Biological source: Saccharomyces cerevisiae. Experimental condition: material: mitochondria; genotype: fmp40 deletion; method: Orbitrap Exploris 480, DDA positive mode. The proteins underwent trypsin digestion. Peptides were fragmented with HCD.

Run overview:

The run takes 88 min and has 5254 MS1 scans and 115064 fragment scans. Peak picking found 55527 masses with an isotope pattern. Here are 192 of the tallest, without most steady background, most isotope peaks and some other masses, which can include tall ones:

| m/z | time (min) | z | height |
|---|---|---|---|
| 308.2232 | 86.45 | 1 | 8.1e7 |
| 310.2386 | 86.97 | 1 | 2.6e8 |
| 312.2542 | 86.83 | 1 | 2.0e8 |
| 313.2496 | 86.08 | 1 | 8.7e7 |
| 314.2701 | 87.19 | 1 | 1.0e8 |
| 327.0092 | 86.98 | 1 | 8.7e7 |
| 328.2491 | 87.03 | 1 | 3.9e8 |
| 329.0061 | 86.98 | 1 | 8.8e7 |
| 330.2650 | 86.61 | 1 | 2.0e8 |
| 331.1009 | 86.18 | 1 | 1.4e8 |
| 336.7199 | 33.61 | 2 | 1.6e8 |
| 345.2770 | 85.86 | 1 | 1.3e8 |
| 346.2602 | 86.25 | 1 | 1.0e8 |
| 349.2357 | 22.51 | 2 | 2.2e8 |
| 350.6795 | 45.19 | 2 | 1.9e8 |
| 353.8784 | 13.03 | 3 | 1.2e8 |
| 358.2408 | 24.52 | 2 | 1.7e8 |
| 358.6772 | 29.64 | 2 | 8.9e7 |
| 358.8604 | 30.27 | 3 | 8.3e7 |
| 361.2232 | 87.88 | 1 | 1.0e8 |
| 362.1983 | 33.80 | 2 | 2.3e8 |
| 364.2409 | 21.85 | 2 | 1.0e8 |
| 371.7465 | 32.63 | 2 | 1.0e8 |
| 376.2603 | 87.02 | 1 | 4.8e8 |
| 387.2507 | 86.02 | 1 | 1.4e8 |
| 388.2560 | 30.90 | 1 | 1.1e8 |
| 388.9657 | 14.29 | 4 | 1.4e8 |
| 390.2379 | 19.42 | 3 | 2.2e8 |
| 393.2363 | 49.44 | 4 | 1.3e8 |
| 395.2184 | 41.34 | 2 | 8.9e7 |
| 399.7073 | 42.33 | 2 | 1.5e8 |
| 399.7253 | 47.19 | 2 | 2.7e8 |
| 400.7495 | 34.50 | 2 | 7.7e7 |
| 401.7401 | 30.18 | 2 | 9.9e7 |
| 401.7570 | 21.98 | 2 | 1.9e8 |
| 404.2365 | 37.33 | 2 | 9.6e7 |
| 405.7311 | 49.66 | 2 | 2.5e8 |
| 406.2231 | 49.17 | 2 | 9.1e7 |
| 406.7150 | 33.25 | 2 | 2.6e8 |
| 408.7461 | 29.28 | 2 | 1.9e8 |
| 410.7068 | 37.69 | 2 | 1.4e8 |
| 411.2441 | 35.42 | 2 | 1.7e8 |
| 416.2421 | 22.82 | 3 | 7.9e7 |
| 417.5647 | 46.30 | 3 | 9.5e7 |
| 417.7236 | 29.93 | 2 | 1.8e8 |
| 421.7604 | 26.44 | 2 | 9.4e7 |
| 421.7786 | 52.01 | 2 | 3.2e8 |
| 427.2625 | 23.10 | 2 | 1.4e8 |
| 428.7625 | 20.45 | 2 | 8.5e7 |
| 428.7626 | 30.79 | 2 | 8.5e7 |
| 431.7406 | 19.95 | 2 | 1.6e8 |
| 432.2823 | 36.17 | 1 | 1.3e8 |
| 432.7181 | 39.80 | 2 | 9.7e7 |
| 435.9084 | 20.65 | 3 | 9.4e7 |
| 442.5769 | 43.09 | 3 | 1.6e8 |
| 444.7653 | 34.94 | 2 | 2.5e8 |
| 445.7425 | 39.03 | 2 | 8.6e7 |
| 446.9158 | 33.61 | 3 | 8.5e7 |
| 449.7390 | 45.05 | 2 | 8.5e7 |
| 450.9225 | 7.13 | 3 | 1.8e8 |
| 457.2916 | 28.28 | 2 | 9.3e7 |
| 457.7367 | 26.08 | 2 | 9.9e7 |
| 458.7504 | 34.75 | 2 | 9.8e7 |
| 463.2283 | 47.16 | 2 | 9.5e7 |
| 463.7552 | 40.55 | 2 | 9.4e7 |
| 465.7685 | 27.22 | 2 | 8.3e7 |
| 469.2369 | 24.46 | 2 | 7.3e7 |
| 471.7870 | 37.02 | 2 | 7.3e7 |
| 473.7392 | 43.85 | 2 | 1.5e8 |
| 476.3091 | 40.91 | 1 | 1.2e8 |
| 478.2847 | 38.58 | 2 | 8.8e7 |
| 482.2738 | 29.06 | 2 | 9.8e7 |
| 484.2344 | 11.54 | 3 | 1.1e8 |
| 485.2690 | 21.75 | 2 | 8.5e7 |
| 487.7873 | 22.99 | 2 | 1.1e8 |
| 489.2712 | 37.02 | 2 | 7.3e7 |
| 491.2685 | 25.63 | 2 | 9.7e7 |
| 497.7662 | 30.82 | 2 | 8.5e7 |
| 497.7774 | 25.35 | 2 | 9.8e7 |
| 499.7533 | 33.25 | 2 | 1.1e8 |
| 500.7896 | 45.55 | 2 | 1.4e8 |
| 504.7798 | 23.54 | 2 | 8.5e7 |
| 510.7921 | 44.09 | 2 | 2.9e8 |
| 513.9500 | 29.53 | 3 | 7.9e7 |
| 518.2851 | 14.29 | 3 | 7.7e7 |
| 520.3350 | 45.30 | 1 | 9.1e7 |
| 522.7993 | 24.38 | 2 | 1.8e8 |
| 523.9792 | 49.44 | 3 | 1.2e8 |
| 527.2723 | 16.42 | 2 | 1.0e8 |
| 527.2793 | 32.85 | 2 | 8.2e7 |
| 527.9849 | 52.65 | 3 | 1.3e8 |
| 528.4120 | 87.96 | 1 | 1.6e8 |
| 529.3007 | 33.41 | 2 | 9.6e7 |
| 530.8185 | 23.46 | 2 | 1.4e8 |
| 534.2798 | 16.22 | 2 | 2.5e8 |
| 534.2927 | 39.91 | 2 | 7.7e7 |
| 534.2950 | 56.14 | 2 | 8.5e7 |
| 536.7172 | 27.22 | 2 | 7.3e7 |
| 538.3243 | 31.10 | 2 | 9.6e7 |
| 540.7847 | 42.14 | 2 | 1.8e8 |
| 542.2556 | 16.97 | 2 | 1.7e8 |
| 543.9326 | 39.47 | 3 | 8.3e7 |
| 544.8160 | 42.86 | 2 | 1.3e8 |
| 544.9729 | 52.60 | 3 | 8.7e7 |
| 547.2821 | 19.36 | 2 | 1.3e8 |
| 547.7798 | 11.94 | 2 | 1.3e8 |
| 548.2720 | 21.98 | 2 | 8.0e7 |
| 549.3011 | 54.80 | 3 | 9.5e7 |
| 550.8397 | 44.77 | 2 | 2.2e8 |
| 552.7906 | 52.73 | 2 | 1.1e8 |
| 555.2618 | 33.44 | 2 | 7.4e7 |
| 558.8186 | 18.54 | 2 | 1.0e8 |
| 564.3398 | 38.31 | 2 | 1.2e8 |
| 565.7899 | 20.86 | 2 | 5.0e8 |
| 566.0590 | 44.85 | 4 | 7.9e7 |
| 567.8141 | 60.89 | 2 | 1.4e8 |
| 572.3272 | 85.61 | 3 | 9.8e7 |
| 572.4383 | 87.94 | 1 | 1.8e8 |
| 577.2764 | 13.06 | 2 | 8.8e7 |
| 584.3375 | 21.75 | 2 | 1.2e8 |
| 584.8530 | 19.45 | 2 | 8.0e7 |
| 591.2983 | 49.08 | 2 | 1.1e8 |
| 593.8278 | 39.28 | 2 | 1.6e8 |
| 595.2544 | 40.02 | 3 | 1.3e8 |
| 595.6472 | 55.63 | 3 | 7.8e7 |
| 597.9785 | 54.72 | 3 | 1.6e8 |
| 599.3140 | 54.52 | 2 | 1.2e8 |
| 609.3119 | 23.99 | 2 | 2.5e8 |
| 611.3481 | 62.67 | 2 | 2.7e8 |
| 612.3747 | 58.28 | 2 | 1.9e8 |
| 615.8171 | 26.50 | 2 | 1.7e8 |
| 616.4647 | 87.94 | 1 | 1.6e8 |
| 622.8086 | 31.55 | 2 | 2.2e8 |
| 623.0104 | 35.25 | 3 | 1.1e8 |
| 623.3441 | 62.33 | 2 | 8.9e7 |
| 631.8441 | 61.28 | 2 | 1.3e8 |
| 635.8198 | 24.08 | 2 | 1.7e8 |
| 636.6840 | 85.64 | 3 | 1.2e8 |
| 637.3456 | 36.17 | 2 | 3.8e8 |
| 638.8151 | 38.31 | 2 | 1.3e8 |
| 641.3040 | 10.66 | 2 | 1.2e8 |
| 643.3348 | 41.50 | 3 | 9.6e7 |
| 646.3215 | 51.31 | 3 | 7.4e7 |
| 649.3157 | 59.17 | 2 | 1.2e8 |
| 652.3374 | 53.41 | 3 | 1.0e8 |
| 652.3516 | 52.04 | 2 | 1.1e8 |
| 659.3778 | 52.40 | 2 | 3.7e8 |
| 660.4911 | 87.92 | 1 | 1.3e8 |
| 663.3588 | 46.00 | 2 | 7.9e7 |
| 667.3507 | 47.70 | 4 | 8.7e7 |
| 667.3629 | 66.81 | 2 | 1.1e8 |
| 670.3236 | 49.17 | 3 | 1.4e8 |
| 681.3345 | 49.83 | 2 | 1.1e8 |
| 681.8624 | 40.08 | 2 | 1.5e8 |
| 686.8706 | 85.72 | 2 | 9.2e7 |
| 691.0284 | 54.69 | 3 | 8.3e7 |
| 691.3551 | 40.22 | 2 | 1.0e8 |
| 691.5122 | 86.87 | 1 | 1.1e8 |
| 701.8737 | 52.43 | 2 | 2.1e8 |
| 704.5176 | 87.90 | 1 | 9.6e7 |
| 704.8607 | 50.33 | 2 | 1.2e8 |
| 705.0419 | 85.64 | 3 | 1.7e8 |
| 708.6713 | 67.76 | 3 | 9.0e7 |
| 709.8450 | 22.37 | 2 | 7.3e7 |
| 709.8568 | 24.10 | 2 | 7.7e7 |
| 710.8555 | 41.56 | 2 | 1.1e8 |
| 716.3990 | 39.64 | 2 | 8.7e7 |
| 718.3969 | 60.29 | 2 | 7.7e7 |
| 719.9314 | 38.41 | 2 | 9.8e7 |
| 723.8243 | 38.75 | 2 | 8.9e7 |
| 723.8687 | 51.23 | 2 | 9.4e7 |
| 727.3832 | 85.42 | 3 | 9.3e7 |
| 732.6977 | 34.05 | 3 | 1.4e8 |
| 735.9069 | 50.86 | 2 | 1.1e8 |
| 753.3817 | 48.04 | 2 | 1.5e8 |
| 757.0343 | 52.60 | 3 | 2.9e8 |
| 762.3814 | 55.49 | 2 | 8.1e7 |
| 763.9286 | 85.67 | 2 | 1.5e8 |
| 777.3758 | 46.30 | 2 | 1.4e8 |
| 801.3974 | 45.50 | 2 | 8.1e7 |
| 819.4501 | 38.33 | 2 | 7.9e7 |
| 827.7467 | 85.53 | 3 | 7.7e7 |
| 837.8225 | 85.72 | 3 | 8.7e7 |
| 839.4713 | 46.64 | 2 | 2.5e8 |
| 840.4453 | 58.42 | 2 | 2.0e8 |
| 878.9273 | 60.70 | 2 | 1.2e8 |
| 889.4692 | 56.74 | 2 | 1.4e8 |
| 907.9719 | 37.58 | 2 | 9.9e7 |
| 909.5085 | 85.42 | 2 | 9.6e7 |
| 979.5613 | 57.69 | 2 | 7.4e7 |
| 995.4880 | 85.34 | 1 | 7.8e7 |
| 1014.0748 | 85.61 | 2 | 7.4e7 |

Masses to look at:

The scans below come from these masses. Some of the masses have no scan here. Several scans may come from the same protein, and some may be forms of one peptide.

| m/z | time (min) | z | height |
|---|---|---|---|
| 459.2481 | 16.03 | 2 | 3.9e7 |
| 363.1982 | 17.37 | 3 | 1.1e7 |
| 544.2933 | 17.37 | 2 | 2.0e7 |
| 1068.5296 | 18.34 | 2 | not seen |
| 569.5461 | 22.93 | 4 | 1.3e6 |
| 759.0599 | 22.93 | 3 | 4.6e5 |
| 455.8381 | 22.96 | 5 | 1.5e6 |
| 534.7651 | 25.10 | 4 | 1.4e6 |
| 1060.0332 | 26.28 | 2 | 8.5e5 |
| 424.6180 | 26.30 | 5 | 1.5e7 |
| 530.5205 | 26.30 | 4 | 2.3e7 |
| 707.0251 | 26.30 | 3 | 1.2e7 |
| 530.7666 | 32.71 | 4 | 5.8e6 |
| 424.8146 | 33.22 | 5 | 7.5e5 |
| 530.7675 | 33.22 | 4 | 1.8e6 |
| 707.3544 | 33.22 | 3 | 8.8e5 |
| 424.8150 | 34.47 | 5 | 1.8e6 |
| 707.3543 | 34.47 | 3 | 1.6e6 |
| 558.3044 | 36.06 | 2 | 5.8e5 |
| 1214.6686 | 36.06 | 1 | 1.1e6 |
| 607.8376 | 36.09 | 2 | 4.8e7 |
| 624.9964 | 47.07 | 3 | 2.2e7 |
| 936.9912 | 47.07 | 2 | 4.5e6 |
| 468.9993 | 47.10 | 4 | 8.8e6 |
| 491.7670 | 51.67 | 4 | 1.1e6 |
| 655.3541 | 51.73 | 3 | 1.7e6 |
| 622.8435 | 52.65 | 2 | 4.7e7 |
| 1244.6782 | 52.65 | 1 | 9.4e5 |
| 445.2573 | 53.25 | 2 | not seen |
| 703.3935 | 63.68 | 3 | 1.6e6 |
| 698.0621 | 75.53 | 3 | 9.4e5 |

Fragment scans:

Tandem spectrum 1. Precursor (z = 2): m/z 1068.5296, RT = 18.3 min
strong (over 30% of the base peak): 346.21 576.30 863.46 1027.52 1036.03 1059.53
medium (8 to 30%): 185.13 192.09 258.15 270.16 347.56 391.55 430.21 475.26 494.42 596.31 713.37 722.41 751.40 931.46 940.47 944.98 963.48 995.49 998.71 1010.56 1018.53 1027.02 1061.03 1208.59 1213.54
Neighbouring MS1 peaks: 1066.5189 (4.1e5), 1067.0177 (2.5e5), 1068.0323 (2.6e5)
Fragment matches:
m/z 346.21: y3
m/z 475.26: y4
m/z 576.30: y5
m/z 713.37: y6
m/z 185.13: b2
m/z 863.46: b8
m/z 1010.56: b9
m/z 258.15: y2-NH3
m/z 1208.59: y10-CH4SO
m/z 596.31: b6-NH3
m/z 1036.03: precursor-CH4SO++
m/z 1059.53: precursor-NH3++
Leading candidate: ALLNNSHLFHQM[Oxidation]HTEAQK as its M+1 isotope
Estimated confidence: uncertain
Competing matches: ALLNNSHLYHQMHTEAQK as its M+1 isotope (outside chance)
The fragments do not clearly separate these candidates.

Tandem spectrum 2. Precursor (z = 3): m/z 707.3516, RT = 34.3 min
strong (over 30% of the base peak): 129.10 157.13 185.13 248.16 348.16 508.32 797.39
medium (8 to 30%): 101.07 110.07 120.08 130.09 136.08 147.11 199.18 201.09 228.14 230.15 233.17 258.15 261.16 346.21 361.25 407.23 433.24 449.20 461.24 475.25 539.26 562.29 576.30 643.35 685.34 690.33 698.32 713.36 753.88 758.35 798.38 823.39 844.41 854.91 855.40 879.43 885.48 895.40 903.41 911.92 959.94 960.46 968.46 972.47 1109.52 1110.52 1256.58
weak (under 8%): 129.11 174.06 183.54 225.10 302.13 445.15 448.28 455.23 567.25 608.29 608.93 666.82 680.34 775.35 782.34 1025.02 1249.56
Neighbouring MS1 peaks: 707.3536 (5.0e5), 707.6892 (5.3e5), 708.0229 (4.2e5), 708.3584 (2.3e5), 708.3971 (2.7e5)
Fragment matches:
m/z 147.11: y1
m/z 346.21: y3
m/z 475.25: y4
m/z 576.30: y5
m/z 713.36: y6
m/z 844.41: y7
m/z 972.47: y8
m/z 1109.52: y9
m/z 1256.58: y10
m/z 685.34: y11++
m/z 753.88: y12++
m/z 797.39: y13++
m/z 854.91: y14++
m/z 911.92: y15++
m/z 608.29: y15+++
m/z 968.46: y16++
m/z 1025.02: y17++
m/z 185.13: b2
m/z 823.39: b14++
m/z 129.10: y1-H2O
m/z 130.09: y1-NH3
m/z 258.15: y2-NH3
m/z 903.41: y15-NH3++
m/z 959.94: y16-NH3++
m/z 157.13: a2
m/z 201.09: int. EA
m/z 225.10: int. SH
m/z 228.14: int. LN
m/z 233.17: int. LF-CO
m/z 261.16: int. LF
m/z 302.13: int. TEA
m/z 101.07: Imm-Q
m/z 110.07: Imm-H
m/z 120.08: Imm-F
m/z 855.40: y14++ isotope
m/z 1110.52: y9 isotope
Leading candidate: ALLNN[Deamidated]SHLFHQMHTEAQK
Estimated confidence: probable

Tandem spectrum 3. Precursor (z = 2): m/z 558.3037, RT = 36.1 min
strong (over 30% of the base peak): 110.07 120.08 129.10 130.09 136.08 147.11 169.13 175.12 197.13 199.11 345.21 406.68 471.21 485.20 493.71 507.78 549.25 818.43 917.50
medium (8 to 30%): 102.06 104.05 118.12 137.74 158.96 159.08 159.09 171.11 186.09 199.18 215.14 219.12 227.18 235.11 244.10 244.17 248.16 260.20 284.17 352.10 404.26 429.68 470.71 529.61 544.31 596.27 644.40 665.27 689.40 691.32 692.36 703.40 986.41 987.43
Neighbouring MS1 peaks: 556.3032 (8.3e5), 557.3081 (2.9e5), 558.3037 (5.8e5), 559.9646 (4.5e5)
Fragment matches:
m/z 147.11: y1
m/z 404.26: y4
m/z 703.40: y7
m/z 818.43: y8
m/z 917.50: y9
m/z 507.78: y10++
m/z 199.11: b2
m/z 129.10: y1-H2O
m/z 130.09: y1-NH3
m/z 171.11: a2
m/z 102.06: Imm-E
Leading candidate: TPVDGLEGTVK
Estimated confidence: secure

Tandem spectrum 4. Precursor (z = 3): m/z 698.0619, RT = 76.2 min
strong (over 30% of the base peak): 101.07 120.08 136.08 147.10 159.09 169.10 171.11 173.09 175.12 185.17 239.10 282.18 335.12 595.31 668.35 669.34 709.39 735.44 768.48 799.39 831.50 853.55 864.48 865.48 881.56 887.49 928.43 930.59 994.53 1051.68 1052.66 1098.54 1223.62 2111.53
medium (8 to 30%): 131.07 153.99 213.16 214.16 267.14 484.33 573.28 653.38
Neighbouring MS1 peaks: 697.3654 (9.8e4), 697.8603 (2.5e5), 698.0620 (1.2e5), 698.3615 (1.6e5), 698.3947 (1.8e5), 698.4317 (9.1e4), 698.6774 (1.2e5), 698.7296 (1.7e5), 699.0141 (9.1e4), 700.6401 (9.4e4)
Fragment matches:
m/z 175.12: y1
m/z 668.35: y6
m/z 799.39: y7
m/z 928.43: y8
m/z 1098.54: y10
m/z 484.33: b4
m/z 768.48: b8
m/z 881.56: b9
m/z 1051.68: b11
m/z 136.08: Imm-Y
Leading candidate: RLTIIGGGIIGLEMGSVYSR
Estimated confidence: probable

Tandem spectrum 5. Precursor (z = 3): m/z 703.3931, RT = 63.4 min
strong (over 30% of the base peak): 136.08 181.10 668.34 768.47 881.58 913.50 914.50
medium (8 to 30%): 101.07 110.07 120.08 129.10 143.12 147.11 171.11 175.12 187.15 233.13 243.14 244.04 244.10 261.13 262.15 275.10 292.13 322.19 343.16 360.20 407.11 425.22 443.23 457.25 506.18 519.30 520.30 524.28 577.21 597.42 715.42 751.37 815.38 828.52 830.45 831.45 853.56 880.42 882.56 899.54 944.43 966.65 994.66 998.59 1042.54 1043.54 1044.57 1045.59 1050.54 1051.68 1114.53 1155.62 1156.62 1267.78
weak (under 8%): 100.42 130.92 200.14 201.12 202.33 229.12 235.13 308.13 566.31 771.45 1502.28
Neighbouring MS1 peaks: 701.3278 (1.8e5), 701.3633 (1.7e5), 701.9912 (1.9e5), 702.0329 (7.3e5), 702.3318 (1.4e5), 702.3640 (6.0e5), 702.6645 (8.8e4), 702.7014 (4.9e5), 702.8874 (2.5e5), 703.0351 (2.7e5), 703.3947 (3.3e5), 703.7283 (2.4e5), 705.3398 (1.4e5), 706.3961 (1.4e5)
Relative to scan 4, the neutral mass is about 15.99 Da heavier. Shared peaks include that scan's b8, b9, b11, y1 and y6. Moved by the same mass: that scan's y7 to 815.38, y8 to 944.43, y10 to 1114.53.
Fragment matches:
m/z 175.12: y1
m/z 262.15: y2
m/z 425.22: y3
m/z 524.28: y4
m/z 668.34: y6
m/z 815.38: y7
m/z 944.43: y8
m/z 1114.53: y10
m/z 597.42: b5
m/z 768.47: b8
m/z 881.58: b9
m/z 994.66: b10
m/z 1051.68: b11
m/z 880.42: y8-CH4SO
m/z 1050.54: y10-CH4SO
m/z 966.65: a10
m/z 136.08: Imm-Y
Leading candidate: RLTIIGGGIIGLEM[Oxidation]GSVYSR
Estimated confidence: secure

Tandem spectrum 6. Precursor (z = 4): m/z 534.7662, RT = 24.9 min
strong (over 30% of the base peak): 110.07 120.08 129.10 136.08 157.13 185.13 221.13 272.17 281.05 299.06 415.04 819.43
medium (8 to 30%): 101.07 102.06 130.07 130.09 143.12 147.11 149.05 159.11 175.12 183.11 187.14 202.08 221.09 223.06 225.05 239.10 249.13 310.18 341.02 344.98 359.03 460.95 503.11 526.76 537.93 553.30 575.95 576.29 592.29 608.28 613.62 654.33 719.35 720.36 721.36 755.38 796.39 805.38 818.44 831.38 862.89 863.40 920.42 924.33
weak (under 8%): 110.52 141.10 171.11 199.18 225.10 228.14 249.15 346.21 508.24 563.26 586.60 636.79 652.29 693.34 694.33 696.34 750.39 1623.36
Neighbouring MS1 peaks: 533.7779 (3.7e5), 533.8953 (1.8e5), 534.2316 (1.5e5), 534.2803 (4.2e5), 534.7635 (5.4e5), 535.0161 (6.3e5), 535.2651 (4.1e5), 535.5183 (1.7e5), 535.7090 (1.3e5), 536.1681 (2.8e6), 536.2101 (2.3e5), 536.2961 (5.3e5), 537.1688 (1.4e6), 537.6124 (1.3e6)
Compared with scan 2, the neutral mass is about 16.00 Da heavier. The peaks in common include that scan's b2, y1, y3 and y5. Moved by the same mass, divided by the ion's charge: scan 2's b14++ to 831.38, y11++ to 693.34, y13++ to 805.38, y14++ to 862.89, y15+++ to 613.62.
Fragment matches:
m/z 147.11: y1
m/z 346.21: y3
m/z 576.29: y5
m/z 563.26: y9++
m/z 636.79: y10++
m/z 693.34: y11++
m/z 508.24: y12+++
m/z 805.38: y13++
m/z 862.89: y14++
m/z 613.62: y15+++
m/z 185.13: b2
m/z 831.38: b14++
m/z 129.10: y1-H2O
m/z 130.09: y1-NH3
m/z 696.34: y6-NH3
m/z 796.39: y7-CH4SO
m/z 157.13: a2
m/z 101.07: Imm-Q
m/z 102.06: Imm-E
m/z 110.07: Imm-H
m/z 120.08: Imm-F
m/z 863.40: y14++ isotope
Leading candidate: ALLNN[Deamidated]SHLFHQM[Oxidation]HTEAQK
Estimated confidence: favoured
Competing matches: ALLN[Deamidated]NSHLFHQM[Oxidation]HTEAQK (outside chance)
These differ only in where the modification sits.

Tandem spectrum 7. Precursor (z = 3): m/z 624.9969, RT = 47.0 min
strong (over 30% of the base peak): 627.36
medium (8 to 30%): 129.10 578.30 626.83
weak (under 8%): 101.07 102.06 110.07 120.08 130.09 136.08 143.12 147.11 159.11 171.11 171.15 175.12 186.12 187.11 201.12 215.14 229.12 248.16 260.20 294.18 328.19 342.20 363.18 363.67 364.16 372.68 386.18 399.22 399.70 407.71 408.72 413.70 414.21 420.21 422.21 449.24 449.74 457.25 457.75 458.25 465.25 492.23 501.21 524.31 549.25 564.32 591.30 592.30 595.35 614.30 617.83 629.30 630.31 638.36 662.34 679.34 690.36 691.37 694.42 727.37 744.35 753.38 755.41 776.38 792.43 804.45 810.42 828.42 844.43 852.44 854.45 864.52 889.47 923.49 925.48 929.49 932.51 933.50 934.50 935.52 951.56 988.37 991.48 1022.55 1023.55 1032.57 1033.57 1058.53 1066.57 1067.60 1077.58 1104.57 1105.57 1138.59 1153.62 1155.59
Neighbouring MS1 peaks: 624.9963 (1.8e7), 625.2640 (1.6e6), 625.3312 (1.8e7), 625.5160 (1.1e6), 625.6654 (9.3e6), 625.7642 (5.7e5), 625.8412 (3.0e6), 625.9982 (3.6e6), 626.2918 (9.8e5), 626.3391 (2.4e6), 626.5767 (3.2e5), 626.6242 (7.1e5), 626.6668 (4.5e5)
Fragment matches:
m/z 147.11: y1
m/z 248.16: y2
m/z 363.18: y3
m/z 492.23: y4
m/z 591.30: y5
m/z 690.36: y6
m/z 932.51: y8
m/z 386.18: b3
m/z 501.21: b4
m/z 629.30: b5
m/z 592.30: b10++
m/z 691.37: b12++
m/z 129.10: y1-H2O
m/z 130.09: y1-NH3
m/z 457.75: y8-H2O++
m/z 923.49: b8-H2O
m/z 102.06: Imm-E
Leading candidate: RNDDKNVVEIVVEDTK
Estimated confidence: probable

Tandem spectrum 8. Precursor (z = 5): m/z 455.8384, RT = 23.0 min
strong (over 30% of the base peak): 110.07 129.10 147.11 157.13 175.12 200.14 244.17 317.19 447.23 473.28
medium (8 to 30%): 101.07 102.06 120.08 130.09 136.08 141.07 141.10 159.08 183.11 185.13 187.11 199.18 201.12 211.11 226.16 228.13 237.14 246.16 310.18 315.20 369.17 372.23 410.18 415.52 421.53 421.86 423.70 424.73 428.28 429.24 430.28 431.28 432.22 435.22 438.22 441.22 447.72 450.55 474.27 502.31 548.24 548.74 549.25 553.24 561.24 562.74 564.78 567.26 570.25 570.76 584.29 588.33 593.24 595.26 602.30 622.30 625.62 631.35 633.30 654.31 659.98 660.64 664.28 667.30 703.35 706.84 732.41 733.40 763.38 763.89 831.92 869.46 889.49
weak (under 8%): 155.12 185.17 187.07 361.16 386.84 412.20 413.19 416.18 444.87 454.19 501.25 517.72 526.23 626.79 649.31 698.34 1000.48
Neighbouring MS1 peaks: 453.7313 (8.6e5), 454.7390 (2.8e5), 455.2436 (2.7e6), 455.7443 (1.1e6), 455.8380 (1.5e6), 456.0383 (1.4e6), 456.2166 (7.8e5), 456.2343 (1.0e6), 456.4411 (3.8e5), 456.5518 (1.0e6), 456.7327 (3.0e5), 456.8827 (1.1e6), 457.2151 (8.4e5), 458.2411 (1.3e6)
Fragment matches:
m/z 175.12: y1
m/z 431.28: y3
m/z 502.31: y4
m/z 631.35: y5
m/z 732.41: y6
m/z 869.46: y7
m/z 1000.48: y8
m/z 564.78: y9++
m/z 633.30: y10++
m/z 706.84: y11++
m/z 763.38: y12++
m/z 831.92: y13++
m/z 659.98: y16+++
m/z 185.13: b2
m/z 698.34: y11-NH3++
m/z 157.13: a2
m/z 413.19: int. FHQ
m/z 101.07: Imm-Q
m/z 102.06: Imm-E
m/z 110.07: Imm-H
m/z 120.08: Imm-F
Leading candidate: ALLNNSHLFHQMHTEAQKR
Estimated confidence: secure

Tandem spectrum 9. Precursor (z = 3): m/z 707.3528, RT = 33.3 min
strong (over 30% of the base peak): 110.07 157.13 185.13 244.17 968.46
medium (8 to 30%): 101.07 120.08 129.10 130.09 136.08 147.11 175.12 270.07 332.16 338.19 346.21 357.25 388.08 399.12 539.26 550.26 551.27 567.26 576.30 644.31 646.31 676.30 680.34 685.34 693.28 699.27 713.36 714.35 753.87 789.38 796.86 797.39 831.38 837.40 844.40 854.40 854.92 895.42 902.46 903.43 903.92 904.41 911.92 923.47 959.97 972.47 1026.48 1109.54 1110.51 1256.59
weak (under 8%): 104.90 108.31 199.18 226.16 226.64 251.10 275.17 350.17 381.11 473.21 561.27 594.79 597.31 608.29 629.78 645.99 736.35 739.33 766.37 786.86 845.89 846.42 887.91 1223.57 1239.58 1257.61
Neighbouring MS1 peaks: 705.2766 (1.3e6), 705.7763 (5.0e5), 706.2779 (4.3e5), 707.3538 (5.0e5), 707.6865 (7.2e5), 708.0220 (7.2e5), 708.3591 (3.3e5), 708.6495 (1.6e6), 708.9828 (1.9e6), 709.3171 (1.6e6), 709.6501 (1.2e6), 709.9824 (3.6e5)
The same precursor as scan 2. A modification may sit on another residue here, which would move the fragments between the two sites. Shared peaks include scan 2's y8, y9, y10, y11++, y12++, y13++, y15++ and y16++.
Fragment matches:
m/z 147.11: y1
m/z 275.17: y2
m/z 346.21: y3
m/z 576.30: y5
m/z 713.36: y6
m/z 844.40: y7
m/z 972.47: y8
m/z 1109.54: y9
m/z 1256.59: y10
m/z 685.34: y11++
m/z 753.87: y12++
m/z 797.39: y13++
m/z 854.40: y14++
m/z 911.92: y15++
m/z 968.46: y16++
m/z 185.13: b2
m/z 887.91: b15++
m/z 129.10: y1-H2O
m/z 130.09: y1-NH3
m/z 1239.58: y10-NH3
m/z 845.89: y14-NH3++
m/z 959.97: y16-NH3++
m/z 157.13: a2
m/z 338.19: int. SHL
m/z 101.07: Imm-Q
m/z 110.07: Imm-H
m/z 120.08: Imm-F
Leading candidate: ALLN[Deamidated]NSHLFHQMHTEAQK
Estimated confidence: probable
Competing matches: ALLNN[Deamidated]SHLFHQMHTEAQK (outside chance)
These differ only in where the modification sits.

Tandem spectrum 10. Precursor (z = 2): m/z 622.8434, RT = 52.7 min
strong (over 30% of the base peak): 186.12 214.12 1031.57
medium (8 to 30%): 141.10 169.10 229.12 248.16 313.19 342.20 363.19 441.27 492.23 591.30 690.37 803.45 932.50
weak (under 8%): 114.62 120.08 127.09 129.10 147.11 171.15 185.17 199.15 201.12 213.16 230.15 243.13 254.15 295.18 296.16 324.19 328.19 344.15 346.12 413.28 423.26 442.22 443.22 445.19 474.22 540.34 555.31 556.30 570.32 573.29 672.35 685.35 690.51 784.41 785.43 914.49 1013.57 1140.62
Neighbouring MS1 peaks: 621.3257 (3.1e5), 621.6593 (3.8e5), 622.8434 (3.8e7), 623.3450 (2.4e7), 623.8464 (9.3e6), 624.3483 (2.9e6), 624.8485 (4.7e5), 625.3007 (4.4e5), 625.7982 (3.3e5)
Relative to scan 7, the neutral mass is about 628.30 Da lighter. The peaks in common include scan 7's y1, y2, y3, y4, y5, y6 and y8.
Fragment matches:
m/z 147.11: y1
m/z 248.16: y2
m/z 363.19: y3
m/z 492.23: y4
m/z 591.30: y5
m/z 690.37: y6
m/z 803.45: y7
m/z 932.50: y8
m/z 1031.57: y9
m/z 214.12: b2
m/z 313.19: b3
m/z 129.10: y1-H2O
m/z 230.15: y2-H2O
m/z 474.22: y4-H2O
m/z 573.29: y5-H2O
m/z 672.35: y6-H2O
m/z 914.49: y8-H2O
m/z 1013.57: y9-H2O
m/z 295.18: b3-H2O
m/z 296.16: b3-NH3
m/z 186.12: a2
m/z 171.15: int. VV-CO
m/z 185.17: int. IV-CO
m/z 199.15: int. VV
m/z 201.12: int. VE-CO
m/z 213.16: int. IV
m/z 229.12: int. VE
m/z 243.13: int. EI
m/z 324.19: int. VEI-H2O
m/z 328.19: int. VVE
m/z 342.20: int. VEI
m/z 344.15: int. VED
m/z 346.12: int. EDT
m/z 441.27: int. VVEI
m/z 443.22: int. VVED
Leading candidate: NVVEIVVEDTK
Estimated confidence: secure

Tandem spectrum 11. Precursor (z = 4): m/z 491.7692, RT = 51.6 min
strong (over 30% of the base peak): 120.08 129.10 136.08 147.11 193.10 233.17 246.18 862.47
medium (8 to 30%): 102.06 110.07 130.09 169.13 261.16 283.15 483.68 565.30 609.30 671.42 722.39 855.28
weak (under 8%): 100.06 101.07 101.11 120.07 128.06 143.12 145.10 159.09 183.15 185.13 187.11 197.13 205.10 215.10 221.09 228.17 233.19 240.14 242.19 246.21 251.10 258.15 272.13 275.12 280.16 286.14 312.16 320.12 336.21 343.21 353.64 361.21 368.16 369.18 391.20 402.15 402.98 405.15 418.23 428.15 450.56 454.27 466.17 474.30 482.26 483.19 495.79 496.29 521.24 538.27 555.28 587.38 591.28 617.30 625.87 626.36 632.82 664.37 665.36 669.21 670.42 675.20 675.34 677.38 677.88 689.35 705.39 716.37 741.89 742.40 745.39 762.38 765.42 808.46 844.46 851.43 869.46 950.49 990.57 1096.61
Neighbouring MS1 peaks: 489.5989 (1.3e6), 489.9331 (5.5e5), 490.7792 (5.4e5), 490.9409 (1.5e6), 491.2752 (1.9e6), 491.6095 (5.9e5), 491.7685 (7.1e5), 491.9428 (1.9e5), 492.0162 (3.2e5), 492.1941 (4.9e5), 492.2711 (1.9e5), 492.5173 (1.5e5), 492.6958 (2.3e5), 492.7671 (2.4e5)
Fragment matches:
m/z 147.11: y1
m/z 246.18: y2
m/z 361.21: y3
m/z 474.30: y4
m/z 587.38: y5
m/z 1096.61: y9
m/z 677.38: y12++
m/z 741.89: y13++
m/z 197.13: b2
m/z 312.16: b3
m/z 369.18: b4
m/z 482.26: b5
m/z 689.35: b13++
m/z 129.10: y1-H2O
m/z 130.09: y1-NH3
m/z 228.17: y2-H2O
m/z 343.21: y3-H2O
m/z 950.49: y8-H2O
m/z 851.43: b16-NH3++
m/z 169.13: a2
m/z 454.27: a5
m/z 101.11: Imm-K
m/z 102.06: Imm-E
m/z 110.07: Imm-H
m/z 677.88: y12++ isotope
m/z 742.40: y13++ isotope
Leading candidate: PVDGLEGTVKEDHILDVK
Estimated confidence: probable

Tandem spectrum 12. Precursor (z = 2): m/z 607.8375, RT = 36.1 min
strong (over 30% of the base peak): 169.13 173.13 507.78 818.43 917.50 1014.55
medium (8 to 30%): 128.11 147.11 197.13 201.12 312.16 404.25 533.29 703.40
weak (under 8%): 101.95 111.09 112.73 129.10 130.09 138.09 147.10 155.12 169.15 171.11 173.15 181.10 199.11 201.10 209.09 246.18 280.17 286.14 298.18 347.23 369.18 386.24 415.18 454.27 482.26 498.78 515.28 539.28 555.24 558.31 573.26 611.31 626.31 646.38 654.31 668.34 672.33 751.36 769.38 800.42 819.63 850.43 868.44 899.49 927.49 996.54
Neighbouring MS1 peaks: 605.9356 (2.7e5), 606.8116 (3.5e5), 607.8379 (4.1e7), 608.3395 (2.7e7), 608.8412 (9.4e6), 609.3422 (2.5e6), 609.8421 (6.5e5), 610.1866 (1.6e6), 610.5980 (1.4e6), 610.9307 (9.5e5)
Relative to scan 3, the neutral mass is about 99.07 Da heavier. The two peak together, so the shorter may have broken off the longer in the ion source. Shared peaks include scan 3's y1, y4, y7, y8, y9 and y10++. Moved by the same mass: that scan's b2 to 298.18 (b3 here).
Fragment matches:
m/z 147.11: y1
m/z 246.18: y2
m/z 347.23: y3
m/z 404.25: y4
m/z 533.29: y5
m/z 646.38: y6
m/z 703.40: y7
m/z 818.43: y8
m/z 917.50: y9
m/z 1014.55: y10
m/z 507.78: y10++
m/z 558.31: y11++
m/z 201.12: b2
m/z 298.18: b3
m/z 868.44: b9
m/z 129.10: y1-H2O
m/z 130.09: y1-NH3
m/z 386.24: y4-H2O
m/z 515.28: y5-H2O
m/z 800.42: y8-H2O
m/z 899.49: y9-H2O
m/z 996.54: y10-H2O
m/z 498.78: y10-H2O++
m/z 280.17: b3-H2O
m/z 850.43: b9-H2O
m/z 173.13: a2
m/z 169.13: int. PV-CO
m/z 171.11: int. GL
m/z 181.10: int. TP-H2O
m/z 197.13: int. PV
m/z 199.11: int. TP
m/z 286.14: int. DGL
m/z 312.16: int. PVD
m/z 369.18: int. PVDG
m/z 415.18: int. DGLE
m/z 482.26: int. PVDGL
m/z 611.31: int. PVDGLE
Leading candidate: VTPVDGLEGTVK
Estimated confidence: secure

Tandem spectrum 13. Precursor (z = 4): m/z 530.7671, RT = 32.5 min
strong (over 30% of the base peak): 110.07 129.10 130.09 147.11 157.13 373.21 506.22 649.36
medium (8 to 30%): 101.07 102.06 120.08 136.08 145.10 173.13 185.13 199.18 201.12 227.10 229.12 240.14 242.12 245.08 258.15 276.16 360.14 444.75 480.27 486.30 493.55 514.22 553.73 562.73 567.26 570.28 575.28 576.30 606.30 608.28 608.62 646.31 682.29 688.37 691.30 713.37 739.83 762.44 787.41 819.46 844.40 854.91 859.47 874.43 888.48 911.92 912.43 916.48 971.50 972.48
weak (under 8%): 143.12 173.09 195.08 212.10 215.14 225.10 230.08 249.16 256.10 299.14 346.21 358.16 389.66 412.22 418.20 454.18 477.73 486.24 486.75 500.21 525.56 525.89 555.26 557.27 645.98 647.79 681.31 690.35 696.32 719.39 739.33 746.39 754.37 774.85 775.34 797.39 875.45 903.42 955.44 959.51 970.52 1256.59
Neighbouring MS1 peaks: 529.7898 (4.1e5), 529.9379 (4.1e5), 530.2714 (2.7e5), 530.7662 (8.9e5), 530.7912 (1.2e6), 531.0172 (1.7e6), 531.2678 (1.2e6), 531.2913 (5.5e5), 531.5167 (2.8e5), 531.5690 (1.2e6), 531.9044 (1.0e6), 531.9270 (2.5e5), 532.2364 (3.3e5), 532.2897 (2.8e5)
Same neutral mass as scan 9, at another charge. A modification may sit on another residue here, which would move the fragments between the two sites. The peaks in common include that scan's y3, y5, y6, y7, y8, y10, y13++ and y15++.
Fragment matches:
m/z 147.11: y1
m/z 346.21: y3
m/z 576.30: y5
m/z 713.37: y6
m/z 844.40: y7
m/z 972.48: y8
m/z 555.26: y9++
m/z 1256.59: y10
m/z 797.39: y13++
m/z 854.91: y14++
m/z 570.28: y14+++
m/z 911.92: y15++
m/z 608.28: y15+++
m/z 645.98: y16+++
m/z 185.13: b2
m/z 129.10: y1-H2O
m/z 130.09: y1-NH3
m/z 258.15: y2-NH3
m/z 229.12: y4-H2O++
m/z 955.44: y8-NH3
m/z 477.73: y8-H2O++
m/z 903.42: y15-NH3++
m/z 157.13: a2
m/z 101.07: Imm-Q
m/z 102.06: Imm-E
m/z 110.07: Imm-H
m/z 120.08: Imm-F
m/z 608.62: y15+++ isotope
m/z 912.43: y15++ isotope
Leading candidate: ALLNN[Deamidated]SHLFHQMHTEAQK
Estimated confidence: favoured
Competing matches: ALLN[Deamidated]NSHLFHQMHTEAQK (outside chance)
These differ only in where the modification sits.

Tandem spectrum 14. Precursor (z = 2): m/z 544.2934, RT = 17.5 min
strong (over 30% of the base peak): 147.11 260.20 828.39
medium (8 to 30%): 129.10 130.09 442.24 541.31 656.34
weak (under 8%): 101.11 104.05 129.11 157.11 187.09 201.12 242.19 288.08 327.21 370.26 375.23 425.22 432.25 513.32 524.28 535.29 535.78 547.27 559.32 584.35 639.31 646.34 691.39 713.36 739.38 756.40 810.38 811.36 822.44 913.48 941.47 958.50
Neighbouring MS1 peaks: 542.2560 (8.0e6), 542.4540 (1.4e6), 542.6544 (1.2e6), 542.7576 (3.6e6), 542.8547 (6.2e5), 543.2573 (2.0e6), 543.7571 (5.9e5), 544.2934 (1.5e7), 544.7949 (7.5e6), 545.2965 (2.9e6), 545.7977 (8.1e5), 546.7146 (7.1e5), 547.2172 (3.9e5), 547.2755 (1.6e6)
Fragment matches:
m/z 147.11: y1
m/z 260.20: y2
m/z 375.23: y3
m/z 432.25: y4
m/z 547.27: y5
m/z 646.34: y6
m/z 327.21: b3
m/z 442.24: b4
m/z 541.31: b5
m/z 656.34: b6
m/z 713.36: b7
m/z 828.39: b8
m/z 941.47: b9
m/z 129.10: y1-H2O
m/z 130.09: y1-NH3
m/z 242.19: y2-H2O
m/z 425.22: b4-NH3
m/z 524.28: b5-NH3
m/z 639.31: b6-NH3
m/z 810.38: b8-H2O
m/z 811.36: b8-NH3
m/z 129.11: a1
m/z 513.32: a5
m/z 913.48: a9
m/z 535.29: precursor-H2O++
m/z 535.78: precursor-NH3++
m/z 288.08: int. N[Deamidated]GD
m/z 101.11: Imm-K
Leading candidate: RGIDVN[Deamidated]GDIK
Estimated confidence: secure

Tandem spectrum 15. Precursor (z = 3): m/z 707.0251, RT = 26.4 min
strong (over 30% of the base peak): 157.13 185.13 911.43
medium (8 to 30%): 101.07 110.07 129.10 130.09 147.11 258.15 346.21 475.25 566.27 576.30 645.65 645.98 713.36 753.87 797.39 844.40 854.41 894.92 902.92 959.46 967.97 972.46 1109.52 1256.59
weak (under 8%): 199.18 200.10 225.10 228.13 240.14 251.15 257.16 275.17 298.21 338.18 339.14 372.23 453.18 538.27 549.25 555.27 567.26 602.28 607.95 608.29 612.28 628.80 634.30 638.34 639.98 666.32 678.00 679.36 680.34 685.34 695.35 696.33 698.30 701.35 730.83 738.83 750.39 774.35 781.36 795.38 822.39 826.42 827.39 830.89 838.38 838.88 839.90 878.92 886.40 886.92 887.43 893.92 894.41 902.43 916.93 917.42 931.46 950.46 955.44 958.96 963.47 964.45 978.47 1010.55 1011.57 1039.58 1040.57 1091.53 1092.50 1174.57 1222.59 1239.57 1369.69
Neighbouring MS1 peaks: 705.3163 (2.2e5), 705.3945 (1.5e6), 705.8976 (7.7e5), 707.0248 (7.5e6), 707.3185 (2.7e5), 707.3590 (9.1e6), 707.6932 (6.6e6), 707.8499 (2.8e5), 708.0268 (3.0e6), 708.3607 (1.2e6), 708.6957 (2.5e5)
Against scan 2, this peptide measures about 0.98 Da lighter. Shared peaks include that scan's y6, y7, y8, y9, y10, y11++, y12++ and y13++. Shifted by that mass, divided by the ion's charge: scan 2's y14++ to 854.41, y15++ to 911.43, y15+++ to 607.95, y16++ to 967.97.
Fragment matches:
m/z 147.11: y1
m/z 275.17: y2
m/z 346.21: y3
m/z 475.25: y4
m/z 576.30: y5
m/z 713.36: y6
m/z 844.40: y7
m/z 972.46: y8
m/z 1109.52: y9
m/z 555.27: y9++
m/z 1256.59: y10
m/z 628.80: y10++
m/z 685.34: y11++
m/z 753.87: y12++
m/z 797.39: y13++
m/z 854.41: y14++
m/z 911.43: y15++
m/z 607.95: y15+++
m/z 967.97: y16++
m/z 645.65: y16+++
m/z 185.13: b2
m/z 298.21: b3
m/z 750.39: b7
m/z 1010.55: b9
m/z 638.34: b11++
m/z 887.43: b15++
m/z 129.10: y1-H2O
m/z 130.09: y1-NH3
m/z 257.16: y2-H2O
m/z 258.15: y2-NH3
m/z 695.35: y6-H2O
m/z 696.33: y6-NH3
m/z 955.44: y8-NH3
m/z 1091.53: y9-H2O
m/z 1092.50: y9-NH3
m/z 1239.57: y10-NH3
m/z 902.43: y15-H2O++
m/z 902.92: y15-NH3++
m/z 958.96: y16-H2O++
m/z 959.46: y16-NH3++
m/z 878.92: b15-NH3++
m/z 978.47: b17-NH3++
m/z 157.13: a2
m/z 701.35: precursor-NH3+++
m/z 200.10: int. AQ
m/z 225.10: int. SH
m/z 228.13: int. LN
m/z 251.15: int. HL
m/z 338.18: int. SHL
m/z 339.14: int. NSH
m/z 101.07: Imm-Q
m/z 110.07: Imm-H
m/z 608.29: y15+++ isotope
m/z 645.98: y16+++ isotope
Leading candidate: ALLNNSHLFHQMHTEAQK
Estimated confidence: secure

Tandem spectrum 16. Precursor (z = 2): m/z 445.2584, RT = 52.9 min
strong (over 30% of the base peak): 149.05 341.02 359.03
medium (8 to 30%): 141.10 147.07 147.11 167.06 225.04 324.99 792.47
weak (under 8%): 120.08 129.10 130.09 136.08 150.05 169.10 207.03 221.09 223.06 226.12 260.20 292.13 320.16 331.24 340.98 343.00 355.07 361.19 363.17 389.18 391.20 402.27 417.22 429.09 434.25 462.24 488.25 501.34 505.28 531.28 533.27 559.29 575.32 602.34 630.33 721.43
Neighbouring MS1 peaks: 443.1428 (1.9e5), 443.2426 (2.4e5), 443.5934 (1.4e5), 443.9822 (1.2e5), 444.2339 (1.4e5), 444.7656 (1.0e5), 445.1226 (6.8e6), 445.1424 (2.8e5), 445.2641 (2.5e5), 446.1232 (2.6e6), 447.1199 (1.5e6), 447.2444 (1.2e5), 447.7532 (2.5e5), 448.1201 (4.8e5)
Fragment matches:
m/z 147.11: y1
m/z 260.20: y2
m/z 331.24: y3
m/z 402.27: y4
m/z 501.34: y5
m/z 721.43: y7
m/z 792.47: y8
m/z 169.10: b2
m/z 226.12: b3
m/z 389.18: b4
m/z 488.25: b5
m/z 559.29: b6
m/z 630.33: b7
m/z 129.10: y1-H2O
m/z 130.09: y1-NH3
m/z 141.10: a2
m/z 361.19: a4
m/z 602.34: a7
m/z 292.13: int. AGY
m/z 320.16: int. GYV
m/z 391.20: int. AGYV
m/z 136.08: Imm-Y
Leading candidate: PAGYVAAIK
Estimated confidence: probable

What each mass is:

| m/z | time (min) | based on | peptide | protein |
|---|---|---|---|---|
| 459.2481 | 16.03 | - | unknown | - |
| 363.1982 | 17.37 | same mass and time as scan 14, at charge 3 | RGIDVN[Deamidated]GDIK | LPD1 |
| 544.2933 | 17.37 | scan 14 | RGIDVN[Deamidated]GDIK | LPD1 |
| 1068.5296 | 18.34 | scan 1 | ALLNNSHLFHQM[Oxidation]HTEAQK as its M+1 isotope (uncertain) | LPD1, if the peptide is right |
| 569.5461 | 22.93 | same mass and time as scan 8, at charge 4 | ALLNNSHLFHQMHTEAQKR | LPD1 |
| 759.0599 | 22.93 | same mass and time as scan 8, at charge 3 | ALLNNSHLFHQMHTEAQKR | LPD1 |
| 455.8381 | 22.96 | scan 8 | ALLNNSHLFHQMHTEAQKR | LPD1 |
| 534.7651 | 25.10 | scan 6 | ALLNN[Deamidated]SHLFHQM[Oxidation]HTEAQK (site uncertain) | LPD1 |
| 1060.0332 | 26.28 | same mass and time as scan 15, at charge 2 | ALLNNSHLFHQMHTEAQK | LPD1 |
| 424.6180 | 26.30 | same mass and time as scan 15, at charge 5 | ALLNNSHLFHQMHTEAQK | LPD1 |
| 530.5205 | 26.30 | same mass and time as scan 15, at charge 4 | ALLNNSHLFHQMHTEAQK | LPD1 |
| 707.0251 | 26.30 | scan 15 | ALLNNSHLFHQMHTEAQK | LPD1 |
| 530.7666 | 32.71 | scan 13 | ALLNN[Deamidated]SHLFHQMHTEAQK (site uncertain) | LPD1 |
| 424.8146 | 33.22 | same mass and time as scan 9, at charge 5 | ALLN[Deamidated]NSHLFHQMHTEAQK (site uncertain) | LPD1 |
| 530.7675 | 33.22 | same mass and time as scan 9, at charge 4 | ALLN[Deamidated]NSHLFHQMHTEAQK (site uncertain) | LPD1 |
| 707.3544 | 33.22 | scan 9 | ALLN[Deamidated]NSHLFHQMHTEAQK (site uncertain) | LPD1 |
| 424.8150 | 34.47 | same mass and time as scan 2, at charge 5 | ALLNN[Deamidated]SHLFHQMHTEAQK | LPD1 |
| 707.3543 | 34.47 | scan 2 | ALLNN[Deamidated]SHLFHQMHTEAQK | LPD1 |
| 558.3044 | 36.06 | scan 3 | TPVDGLEGTVK | LPD1 |
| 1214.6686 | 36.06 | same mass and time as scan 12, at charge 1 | VTPVDGLEGTVK | LPD1 |
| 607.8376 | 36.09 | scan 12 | VTPVDGLEGTVK | LPD1 |
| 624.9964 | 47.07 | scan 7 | RNDDKNVVEIVVEDTK | LPD1 |
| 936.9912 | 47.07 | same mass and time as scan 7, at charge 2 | RNDDKNVVEIVVEDTK | LPD1 |
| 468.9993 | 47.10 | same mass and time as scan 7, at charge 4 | RNDDKNVVEIVVEDTK | LPD1 |
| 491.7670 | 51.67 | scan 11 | PVDGLEGTVKEDHILDVK | LPD1 |
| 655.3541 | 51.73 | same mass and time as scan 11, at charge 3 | PVDGLEGTVKEDHILDVK | LPD1 |
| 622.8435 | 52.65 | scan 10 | NVVEIVVEDTK | LPD1 |
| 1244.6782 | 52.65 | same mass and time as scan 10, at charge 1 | NVVEIVVEDTK | LPD1 |
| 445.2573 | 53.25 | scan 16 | PAGYVAAIK | LPD1 |
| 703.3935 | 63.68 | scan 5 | RLTIIGGGIIGLEM[Oxidation]GSVYSR | LPD1 |
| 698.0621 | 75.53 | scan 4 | RLTIIGGGIIGLEMGSVYSR | LPD1 |

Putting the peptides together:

- Scans 2, 3, 4, 5, 6, 7, 8, 9, 10, 11, 12, 13, 14, 15 and 16: 10 peptides of Dihydrolipoyl dehydrogenase, mitochondrial (LPD1, P09624). These scans cover residues 36-44, 75-102, 149-168, 206-225 and 273-288 of its 499 residues. Scan 1 may belong here too.